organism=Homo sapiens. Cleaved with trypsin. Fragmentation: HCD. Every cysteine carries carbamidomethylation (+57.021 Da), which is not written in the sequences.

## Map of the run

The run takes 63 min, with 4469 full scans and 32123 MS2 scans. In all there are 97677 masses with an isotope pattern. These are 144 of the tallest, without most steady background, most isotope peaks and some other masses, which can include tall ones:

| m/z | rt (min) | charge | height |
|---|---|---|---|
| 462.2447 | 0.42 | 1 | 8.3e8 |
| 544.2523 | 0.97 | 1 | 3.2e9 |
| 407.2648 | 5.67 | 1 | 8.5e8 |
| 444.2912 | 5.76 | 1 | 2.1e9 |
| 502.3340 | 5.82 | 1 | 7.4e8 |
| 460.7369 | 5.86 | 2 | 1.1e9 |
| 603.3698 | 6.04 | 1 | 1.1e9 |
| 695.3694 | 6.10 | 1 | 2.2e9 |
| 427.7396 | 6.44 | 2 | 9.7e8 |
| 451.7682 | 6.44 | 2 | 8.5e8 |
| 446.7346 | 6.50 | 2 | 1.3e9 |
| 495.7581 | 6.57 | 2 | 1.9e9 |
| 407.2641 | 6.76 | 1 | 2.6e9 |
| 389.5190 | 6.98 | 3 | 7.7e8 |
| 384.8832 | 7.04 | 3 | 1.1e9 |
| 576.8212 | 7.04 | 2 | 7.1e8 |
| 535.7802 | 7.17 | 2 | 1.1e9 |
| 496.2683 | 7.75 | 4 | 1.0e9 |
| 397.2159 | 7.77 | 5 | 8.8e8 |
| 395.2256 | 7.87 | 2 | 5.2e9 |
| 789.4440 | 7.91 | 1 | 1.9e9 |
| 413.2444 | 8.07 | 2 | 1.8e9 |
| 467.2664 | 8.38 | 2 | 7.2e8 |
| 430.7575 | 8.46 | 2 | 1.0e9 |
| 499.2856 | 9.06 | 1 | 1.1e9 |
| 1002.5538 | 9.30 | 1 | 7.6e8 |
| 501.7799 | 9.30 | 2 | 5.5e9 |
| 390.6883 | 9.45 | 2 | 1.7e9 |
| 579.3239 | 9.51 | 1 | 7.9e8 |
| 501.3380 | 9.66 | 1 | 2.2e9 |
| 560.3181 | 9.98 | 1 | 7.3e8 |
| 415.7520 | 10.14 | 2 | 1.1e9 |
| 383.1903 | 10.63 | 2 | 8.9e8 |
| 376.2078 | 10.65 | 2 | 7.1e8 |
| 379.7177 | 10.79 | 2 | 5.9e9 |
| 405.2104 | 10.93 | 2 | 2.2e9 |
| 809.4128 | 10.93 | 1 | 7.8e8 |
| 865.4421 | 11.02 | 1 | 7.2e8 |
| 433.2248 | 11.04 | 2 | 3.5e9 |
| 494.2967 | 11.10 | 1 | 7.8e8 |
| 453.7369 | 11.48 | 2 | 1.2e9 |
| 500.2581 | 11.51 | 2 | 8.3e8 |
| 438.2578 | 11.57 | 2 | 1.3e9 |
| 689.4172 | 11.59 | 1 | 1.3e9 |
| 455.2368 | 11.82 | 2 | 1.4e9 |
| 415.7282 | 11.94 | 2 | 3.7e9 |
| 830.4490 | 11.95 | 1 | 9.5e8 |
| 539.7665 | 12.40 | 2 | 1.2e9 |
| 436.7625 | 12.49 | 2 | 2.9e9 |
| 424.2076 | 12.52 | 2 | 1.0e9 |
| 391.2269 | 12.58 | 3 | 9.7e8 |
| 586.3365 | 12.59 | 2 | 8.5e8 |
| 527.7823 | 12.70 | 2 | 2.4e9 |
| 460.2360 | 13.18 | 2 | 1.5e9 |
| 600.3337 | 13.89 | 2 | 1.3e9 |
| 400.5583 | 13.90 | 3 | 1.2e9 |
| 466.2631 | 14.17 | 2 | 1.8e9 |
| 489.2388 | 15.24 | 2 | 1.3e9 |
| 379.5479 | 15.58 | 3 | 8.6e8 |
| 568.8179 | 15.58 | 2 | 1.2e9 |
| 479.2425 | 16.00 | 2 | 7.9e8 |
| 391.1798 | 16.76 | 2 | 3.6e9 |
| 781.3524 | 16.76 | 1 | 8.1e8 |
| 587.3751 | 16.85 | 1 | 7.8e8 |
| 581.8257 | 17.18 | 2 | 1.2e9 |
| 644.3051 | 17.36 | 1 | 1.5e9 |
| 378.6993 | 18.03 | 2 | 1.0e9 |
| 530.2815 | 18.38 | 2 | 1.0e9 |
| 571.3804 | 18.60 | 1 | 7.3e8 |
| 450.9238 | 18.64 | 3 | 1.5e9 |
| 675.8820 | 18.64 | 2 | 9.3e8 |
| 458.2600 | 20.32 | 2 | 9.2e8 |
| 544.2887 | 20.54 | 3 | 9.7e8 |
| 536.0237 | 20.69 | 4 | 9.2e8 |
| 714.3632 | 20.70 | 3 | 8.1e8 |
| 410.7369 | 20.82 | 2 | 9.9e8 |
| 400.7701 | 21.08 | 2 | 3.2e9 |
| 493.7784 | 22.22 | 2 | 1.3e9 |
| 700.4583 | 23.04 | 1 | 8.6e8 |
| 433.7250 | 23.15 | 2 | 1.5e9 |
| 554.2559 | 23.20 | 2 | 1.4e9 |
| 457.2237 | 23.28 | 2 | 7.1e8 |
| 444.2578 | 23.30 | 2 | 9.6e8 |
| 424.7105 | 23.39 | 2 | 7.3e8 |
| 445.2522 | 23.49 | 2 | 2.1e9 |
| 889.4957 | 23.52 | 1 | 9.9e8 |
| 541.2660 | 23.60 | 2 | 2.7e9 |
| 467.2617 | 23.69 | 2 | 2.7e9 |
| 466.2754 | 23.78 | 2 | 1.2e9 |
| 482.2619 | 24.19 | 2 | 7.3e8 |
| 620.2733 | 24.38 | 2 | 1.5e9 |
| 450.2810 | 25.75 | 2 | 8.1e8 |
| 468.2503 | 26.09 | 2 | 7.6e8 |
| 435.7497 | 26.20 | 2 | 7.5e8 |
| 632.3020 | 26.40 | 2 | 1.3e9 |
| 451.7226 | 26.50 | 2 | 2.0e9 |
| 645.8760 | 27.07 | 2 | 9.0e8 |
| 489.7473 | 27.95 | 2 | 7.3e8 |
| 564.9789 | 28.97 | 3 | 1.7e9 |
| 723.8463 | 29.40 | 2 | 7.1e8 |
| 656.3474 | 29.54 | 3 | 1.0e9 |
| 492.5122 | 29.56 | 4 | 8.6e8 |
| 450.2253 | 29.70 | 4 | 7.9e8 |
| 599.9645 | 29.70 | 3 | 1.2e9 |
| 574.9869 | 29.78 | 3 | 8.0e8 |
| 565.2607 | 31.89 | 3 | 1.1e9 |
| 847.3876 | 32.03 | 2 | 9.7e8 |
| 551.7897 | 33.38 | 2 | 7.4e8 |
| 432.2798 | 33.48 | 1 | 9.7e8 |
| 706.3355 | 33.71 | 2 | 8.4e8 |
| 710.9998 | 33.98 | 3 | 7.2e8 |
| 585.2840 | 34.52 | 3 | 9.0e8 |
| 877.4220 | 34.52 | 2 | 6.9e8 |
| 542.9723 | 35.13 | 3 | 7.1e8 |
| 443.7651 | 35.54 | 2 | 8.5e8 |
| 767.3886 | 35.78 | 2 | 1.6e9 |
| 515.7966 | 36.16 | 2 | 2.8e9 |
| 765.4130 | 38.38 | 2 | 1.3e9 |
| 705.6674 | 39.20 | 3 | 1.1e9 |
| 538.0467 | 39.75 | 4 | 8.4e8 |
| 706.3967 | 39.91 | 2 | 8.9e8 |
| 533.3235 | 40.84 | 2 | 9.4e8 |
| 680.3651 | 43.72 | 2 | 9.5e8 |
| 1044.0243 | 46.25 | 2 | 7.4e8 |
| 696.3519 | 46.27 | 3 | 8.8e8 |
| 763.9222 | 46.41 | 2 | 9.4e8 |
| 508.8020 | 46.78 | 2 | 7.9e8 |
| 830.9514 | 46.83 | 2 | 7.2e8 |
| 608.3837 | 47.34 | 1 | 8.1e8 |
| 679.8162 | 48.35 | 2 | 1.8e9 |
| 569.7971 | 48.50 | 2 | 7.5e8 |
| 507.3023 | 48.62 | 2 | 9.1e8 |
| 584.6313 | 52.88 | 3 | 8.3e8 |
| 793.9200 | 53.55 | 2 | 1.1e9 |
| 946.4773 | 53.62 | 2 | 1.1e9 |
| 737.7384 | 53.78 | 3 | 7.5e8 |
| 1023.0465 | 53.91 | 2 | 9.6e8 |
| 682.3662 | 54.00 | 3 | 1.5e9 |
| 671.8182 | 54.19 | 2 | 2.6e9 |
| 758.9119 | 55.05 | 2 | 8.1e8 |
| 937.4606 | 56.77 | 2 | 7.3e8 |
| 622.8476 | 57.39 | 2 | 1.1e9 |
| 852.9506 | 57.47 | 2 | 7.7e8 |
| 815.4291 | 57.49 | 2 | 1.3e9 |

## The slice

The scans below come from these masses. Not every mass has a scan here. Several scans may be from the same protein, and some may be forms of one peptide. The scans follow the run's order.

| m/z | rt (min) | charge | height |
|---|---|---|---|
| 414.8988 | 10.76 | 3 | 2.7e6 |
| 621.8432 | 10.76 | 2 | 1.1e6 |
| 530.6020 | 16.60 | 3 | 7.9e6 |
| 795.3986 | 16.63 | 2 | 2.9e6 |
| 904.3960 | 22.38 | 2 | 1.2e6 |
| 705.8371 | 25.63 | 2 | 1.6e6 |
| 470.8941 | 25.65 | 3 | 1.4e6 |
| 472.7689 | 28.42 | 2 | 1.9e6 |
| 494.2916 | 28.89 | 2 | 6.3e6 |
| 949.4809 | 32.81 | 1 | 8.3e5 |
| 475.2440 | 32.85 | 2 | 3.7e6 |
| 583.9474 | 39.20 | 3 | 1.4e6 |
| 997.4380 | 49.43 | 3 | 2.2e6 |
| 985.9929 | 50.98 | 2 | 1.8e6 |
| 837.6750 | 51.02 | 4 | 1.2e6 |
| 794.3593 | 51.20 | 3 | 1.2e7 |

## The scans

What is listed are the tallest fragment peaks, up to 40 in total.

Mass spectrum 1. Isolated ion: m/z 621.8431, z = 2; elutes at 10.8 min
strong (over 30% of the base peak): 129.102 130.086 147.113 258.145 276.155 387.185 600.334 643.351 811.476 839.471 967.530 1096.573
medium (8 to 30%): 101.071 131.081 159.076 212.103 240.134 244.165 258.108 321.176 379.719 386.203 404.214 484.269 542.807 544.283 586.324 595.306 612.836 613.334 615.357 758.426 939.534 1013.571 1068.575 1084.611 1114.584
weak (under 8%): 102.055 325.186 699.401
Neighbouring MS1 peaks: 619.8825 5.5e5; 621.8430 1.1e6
Peaks accounted for:
y1: 147.113
y2: 276.155
y3: 404.214
y5: 600.334
y6: 699.401
y9: 1013.571
y10: 1084.611
y10^2: 542.807
y11^2: 586.324
b2: 159.076
b6: 544.283
b7: 643.351
b9: 839.471
b10: 967.530
b10^2: 484.269
b11: 1096.573
y1-H2O: 129.102
y1-NH3: 130.086
y2-H2O: 258.145
y3-H2O: 386.203
y3-NH3: 387.185
b3-H2O: 212.103
a2: 131.081
a7: 615.357
a9: 811.476
a10: 939.534
a11: 1068.575
parent-H2O^2: 612.836
parent-NH3^2: 613.334
int QE: 258.108
int PVQ: 325.186
Q immonium: 101.071
E immonium: 102.055
Interpretation: ASAGTRVPVQEK [confident]

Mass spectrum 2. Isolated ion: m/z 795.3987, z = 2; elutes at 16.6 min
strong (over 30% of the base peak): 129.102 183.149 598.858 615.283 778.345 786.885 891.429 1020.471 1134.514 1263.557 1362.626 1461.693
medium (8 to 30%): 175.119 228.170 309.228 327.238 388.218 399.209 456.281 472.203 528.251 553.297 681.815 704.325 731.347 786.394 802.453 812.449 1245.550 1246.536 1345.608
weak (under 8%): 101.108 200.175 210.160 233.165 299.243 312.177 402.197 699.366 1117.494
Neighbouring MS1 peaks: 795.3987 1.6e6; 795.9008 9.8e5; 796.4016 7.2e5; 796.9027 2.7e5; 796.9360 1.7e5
Peaks accounted for:
y1: 175.119
y2: 312.177
y3: 399.209
y4: 528.251
y5: 615.283
y6: 778.345
y7: 891.429
y8: 1020.471
y9: 1134.514
y10: 1263.557
y11: 1362.626
y11^2: 681.815
y12: 1461.693
y12^2: 731.347
b2: 228.170
b3: 327.238
b4: 456.281
b6: 699.366
b7: 812.449
y9-NH3: 1117.494
y10-H2O: 1245.550
y10-NH3: 1246.536
y11-NH3: 1345.608
b2-H2O: 210.160
b3-H2O: 309.228
b5-NH3: 553.297
a1: 101.108
a2: 200.175
a3: 299.243
parent-H2O^2: 786.394
parent-NH3^2: 786.885
int VENE: 472.203
Interpretation: KVVENEIYSESHR [confident]

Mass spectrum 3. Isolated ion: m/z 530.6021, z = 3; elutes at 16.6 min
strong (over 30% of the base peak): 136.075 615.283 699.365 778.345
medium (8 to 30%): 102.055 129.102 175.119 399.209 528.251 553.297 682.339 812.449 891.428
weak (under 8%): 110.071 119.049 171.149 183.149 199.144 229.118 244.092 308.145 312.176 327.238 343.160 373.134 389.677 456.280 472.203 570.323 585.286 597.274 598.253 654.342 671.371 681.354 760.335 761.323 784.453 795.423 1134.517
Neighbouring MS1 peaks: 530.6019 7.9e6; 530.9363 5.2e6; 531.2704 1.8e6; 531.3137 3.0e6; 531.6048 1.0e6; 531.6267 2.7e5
Same neutral mass as scan 2, in a different charge state and at about the same time. Shared peaks include that scan's y1, y2, y3, y4, y5, y6, y7 and y9.
Peaks accounted for:
y1: 175.119
y2: 312.176
y3: 399.209
y4: 528.251
y5: 615.283
y5^2: 308.145
y6: 778.345
y6^2: 389.677
y7: 891.428
y9: 1134.517
b3: 327.238
b4: 456.280
b5: 570.323
b6: 699.365
b7: 812.449
y5-H2O: 597.274
y5-NH3: 598.253
y6-H2O: 760.335
y6-NH3: 761.323
b5-NH3: 553.297
b6-H2O: 681.354
b6-NH3: 682.339
b7-NH3: 795.423
a6: 671.371
a7: 784.453
int VV-CO: 171.149
int VV: 199.144
int VE: 229.118
int EN: 244.092
int VEN: 343.160
int ENE: 373.134
int VENE: 472.203
E immonium: 102.055
H immonium: 110.071
Y immonium: 136.075
Interpretation: KVVENEIYSESHR [confident]

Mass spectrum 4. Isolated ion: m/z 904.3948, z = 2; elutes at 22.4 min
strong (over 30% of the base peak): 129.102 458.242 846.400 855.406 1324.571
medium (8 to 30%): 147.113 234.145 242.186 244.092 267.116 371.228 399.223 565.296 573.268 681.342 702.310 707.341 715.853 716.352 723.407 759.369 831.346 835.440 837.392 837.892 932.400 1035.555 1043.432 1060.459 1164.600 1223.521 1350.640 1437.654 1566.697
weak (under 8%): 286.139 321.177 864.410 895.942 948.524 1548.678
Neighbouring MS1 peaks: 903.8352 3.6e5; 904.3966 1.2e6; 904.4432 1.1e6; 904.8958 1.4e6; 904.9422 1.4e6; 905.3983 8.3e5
Peaks accounted for:
y1: 147.113
y2: 234.145
y3: 321.177
y5: 565.296
y7: 835.440
y8: 948.524
y9: 1035.555
y10: 1164.600
b15^2: 831.346
y1-H2O: 129.102
y12-H3PO4^2: 681.342
b3-H2O: 244.092
parent-H3PO4^2: 855.406
Interpretation: SSSSS(+79.97)QESLNRPFSSK [possible] / S(+79.97)SSSSQESLNRPFSSK [unlikely] / SSS(+79.97)SSQESLNRPFSSK [unlikely]

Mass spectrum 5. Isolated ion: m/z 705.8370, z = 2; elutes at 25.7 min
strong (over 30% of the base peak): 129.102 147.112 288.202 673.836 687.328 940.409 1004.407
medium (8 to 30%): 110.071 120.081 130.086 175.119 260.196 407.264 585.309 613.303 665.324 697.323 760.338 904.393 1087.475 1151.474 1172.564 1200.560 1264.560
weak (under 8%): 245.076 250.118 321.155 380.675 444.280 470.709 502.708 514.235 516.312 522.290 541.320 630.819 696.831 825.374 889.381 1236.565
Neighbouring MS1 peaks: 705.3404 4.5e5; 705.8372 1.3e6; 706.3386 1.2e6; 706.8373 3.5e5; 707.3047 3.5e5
Peaks accounted for:
y1: 147.112
y2: 260.196
y3: 407.264
y4: 522.290
b4: 514.235
b5: 613.303
b6: 760.338
b6^2: 380.675
b7: 889.381
b8: 1004.407
b8^2: 502.708
b9: 1151.474
b10: 1264.560
y1-H2O: 129.102
y1-NH3: 130.086
b8-CH4SO: 940.409
b9-CH4SO: 1087.475
b10-CH4SO: 1200.560
a5: 585.309
a10: 1236.565
parent-CH4SO^2: 673.836
parent-H2O^2: 696.831
parent-NH3^2: 697.323
F immonium: 120.081
Interpretation: NRENVM(+15.99)EDFLK [confident]

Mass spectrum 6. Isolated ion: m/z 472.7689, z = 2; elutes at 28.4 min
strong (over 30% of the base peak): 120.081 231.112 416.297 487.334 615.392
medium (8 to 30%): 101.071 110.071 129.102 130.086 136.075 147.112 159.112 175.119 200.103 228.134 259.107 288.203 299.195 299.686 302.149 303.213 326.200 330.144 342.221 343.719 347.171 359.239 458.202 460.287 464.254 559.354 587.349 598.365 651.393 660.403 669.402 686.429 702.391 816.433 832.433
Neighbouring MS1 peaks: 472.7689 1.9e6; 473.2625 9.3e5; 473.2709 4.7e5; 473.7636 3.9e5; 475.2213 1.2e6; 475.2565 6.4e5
Peaks accounted for:
y1: 147.112
y2: 303.213
y3: 416.297
y4: 487.334
y5: 615.392
y6: 686.429
y6^2: 343.719
b2: 259.107
b3: 330.144
b4: 458.202
y1-H2O: 129.102
y1-NH3: 130.086
y5-NH3: 598.365
y5-NH3^2: 299.686
y6-NH3: 669.402
a2: 231.112
a3: 302.149
parent-NH3^2: 464.254
int AQ: 200.103
int FAQ: 347.171
Q immonium: 101.071
F immonium: 120.081
Interpretation: (-17.03)-QFAQALRK [confident]

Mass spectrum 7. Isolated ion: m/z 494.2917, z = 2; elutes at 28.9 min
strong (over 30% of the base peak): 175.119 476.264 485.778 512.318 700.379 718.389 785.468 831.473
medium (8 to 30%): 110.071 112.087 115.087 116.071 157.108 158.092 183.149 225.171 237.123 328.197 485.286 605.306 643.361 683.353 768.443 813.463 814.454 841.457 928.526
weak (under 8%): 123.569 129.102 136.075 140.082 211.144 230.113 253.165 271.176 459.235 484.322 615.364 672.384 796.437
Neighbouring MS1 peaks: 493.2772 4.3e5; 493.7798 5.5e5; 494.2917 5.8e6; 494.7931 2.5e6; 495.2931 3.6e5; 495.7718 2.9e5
Peaks accounted for:
y1: 175.119
y4: 476.264
y5: 605.306
y6: 718.389
y7: 831.473
b4: 512.318
b5: 643.361
b6: 700.379
b7: 813.463
y1-H2O: 157.108
y1-NH3: 158.092
y2-NH3: 271.176
y3-NH3: 328.197
y4-NH3: 459.235
y7-NH3: 814.454
b2-NH3: 253.165
b6-NH3: 683.353
b7-NH3: 796.437
a4: 484.322
a5: 615.364
a6: 672.384
a7: 785.468
parent-H2O^2: 485.286
parent-NH3^2: 485.778
R-NH3 immonium: 112.087
Interpretation: RLLEMGLR [confident]

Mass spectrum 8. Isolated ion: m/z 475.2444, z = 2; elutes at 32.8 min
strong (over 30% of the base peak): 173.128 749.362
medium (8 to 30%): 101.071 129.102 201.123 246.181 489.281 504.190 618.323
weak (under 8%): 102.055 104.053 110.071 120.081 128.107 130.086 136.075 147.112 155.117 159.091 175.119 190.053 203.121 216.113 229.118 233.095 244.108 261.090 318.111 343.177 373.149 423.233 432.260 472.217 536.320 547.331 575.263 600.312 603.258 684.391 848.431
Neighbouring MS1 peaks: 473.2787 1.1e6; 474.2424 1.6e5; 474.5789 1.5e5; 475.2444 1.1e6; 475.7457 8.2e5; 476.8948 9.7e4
Peaks accounted for:
y1: 147.112
y2: 246.181
y3: 432.260
y4: 489.281
y5: 618.323
y6: 749.362
y7: 848.431
b2: 201.123
y1-H2O: 129.102
y1-NH3: 130.086
y5-H2O: 600.312
a2: 173.128
int GW-CO: 216.113
int ME-CO: 233.095
int GW: 244.108
int ME: 261.090
int MEG: 318.111
int GWV: 343.177
int EGW: 373.149
int EGWV: 472.217
int MEGW: 504.190
E immonium: 102.055
M immonium: 104.053
W immonium: 159.091
Interpretation: TVMEGWVK [confident]

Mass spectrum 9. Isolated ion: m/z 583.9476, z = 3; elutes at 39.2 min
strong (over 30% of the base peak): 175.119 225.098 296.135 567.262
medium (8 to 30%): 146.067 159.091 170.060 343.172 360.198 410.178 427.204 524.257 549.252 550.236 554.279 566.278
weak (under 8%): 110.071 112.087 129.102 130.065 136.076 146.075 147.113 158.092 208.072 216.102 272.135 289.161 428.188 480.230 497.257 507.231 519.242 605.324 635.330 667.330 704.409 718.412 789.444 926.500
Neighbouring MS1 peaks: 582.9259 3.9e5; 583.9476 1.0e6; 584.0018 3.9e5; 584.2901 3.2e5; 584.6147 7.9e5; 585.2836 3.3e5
Peaks accounted for:
y1: 147.113
y7: 605.324
y8: 718.412
y9: 789.444
y10: 926.500
y13^2: 667.330
y1-H2O: 129.102
y13-CH4SO^2: 635.330
H immonium: 110.071
Y immonium: 136.076
W immonium: 159.091
Interpretation: WETPYM(+15.99)HALAAAASSK [probable]

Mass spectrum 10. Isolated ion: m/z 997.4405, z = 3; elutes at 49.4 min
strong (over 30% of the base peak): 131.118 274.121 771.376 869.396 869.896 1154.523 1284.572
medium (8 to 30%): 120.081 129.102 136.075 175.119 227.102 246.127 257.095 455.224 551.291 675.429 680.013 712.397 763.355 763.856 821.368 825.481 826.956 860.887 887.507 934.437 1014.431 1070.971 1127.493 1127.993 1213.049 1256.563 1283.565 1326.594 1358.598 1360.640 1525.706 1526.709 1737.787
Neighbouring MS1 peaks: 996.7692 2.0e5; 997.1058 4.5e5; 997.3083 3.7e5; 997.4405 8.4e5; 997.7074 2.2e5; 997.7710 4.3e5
Peaks accounted for: no ion series assigned
Interpretation: none found

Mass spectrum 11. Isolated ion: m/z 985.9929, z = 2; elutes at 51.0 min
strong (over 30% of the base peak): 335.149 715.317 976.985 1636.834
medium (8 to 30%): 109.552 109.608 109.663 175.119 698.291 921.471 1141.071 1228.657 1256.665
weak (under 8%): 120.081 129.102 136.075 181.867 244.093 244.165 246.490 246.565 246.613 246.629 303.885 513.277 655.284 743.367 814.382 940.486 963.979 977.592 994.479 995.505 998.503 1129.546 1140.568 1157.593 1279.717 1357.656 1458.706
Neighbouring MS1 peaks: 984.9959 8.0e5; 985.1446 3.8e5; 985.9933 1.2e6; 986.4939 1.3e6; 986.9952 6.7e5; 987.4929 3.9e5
Peaks accounted for:
y1: 175.119
y2: 335.149
y6: 715.317
y7: 814.382
y9: 998.503
y10: 1129.546
y12: 1357.656
y13: 1458.706
y16^2: 921.471
b2: 244.093
b4: 513.277
b6: 743.367
b10: 1157.593
b11: 1256.665
b15: 1636.834
y6-NH3: 698.291
b10-NH3: 1140.568
parent-H2O^2: 976.985
Interpretation: ENIRTEVMALVPPADCR [confident]

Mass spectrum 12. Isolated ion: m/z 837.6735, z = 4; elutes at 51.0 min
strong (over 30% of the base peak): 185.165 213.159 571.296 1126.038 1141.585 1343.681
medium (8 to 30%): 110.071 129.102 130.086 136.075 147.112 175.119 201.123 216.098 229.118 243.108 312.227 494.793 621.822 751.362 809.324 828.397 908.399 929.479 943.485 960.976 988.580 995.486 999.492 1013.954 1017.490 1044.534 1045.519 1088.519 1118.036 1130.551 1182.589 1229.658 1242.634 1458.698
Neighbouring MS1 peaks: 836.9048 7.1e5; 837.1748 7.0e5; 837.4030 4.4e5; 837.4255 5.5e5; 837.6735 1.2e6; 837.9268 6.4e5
Peaks accounted for:
y1: 147.112
y8: 943.485
y9: 1044.534
y10: 1141.585
y10^2: 571.296
y11: 1242.634
y11^2: 621.822
y12: 1343.681
y19^2: 1126.038
y20^2: 1182.589
b2: 213.159
b3: 312.227
y1-H2O: 129.102
y1-NH3: 130.086
a2: 185.165
int VT: 201.123
int VE: 229.118
int NQ: 243.108
Y immonium: 136.075
Interpretation: LVVEEGLNQLPYKECMVTTPTGYKYEGVK as its M+2 isotope [probable] / LVVEEGLN(+0.98)QLPYKECMVTTPTGYKYEGVK as its M+1 isotope [unlikely]

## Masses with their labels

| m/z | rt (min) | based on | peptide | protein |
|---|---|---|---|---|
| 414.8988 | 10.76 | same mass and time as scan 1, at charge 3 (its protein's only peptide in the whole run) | ASAGTRVPVQEK | TSC2 (rests on one peptide) |
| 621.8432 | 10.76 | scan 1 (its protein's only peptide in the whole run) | ASAGTRVPVQEK | TSC2 (rests on one peptide) |
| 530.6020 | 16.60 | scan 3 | KVVENEIYSESHR | RCC1L |
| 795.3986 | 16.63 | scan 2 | KVVENEIYSESHR | RCC1L |
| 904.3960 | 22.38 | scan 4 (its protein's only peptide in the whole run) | SSSSS(+79.97)QESLNRPFSSK (site uncertain) | CLASP2 (rests on one peptide) |
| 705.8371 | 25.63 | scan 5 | NRENVM(+15.99)EDFLK | PFKFB2 |
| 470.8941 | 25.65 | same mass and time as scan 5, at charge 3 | NRENVM(+15.99)EDFLK | PFKFB2 |
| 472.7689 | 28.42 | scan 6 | (-17.03)-QFAQALRK | PFKFB2 |
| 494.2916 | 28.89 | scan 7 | RLLEMGLR | NAPRT |
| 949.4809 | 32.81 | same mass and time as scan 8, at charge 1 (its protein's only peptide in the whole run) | TVMEGWVK | HTD2 (rests on one peptide) |
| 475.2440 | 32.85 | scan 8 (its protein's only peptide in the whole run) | TVMEGWVK | HTD2 (rests on one peptide) |
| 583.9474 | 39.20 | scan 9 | WETPYM(+15.99)HALAAAASSK | GAMT |
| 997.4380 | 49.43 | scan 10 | unknown | - |
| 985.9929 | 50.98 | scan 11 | ENIRTEVMALVPPADCR | GAMT |
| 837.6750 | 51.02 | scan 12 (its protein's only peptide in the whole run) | LVVEEGLNQLPYKECMVTTPTGYKYEGVK as its M+2 isotope | UPRT (rests on one peptide) |
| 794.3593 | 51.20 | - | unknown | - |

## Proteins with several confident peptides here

- Scans 5 and 6: 2 peptides of 6-phosphofructo-2-kinase/fructose-2,6-bisphosphatase 2 (PFKFB2, O60825). These scans cover residues 182-192 and 280-287 of its 505 residues.
- Scans 9 and 11: 2 peptides of Guanidinoacetate N-methyltransferase (GAMT, Q14353). These scans cover residues 45-60 and 205-221 of its 236 residues.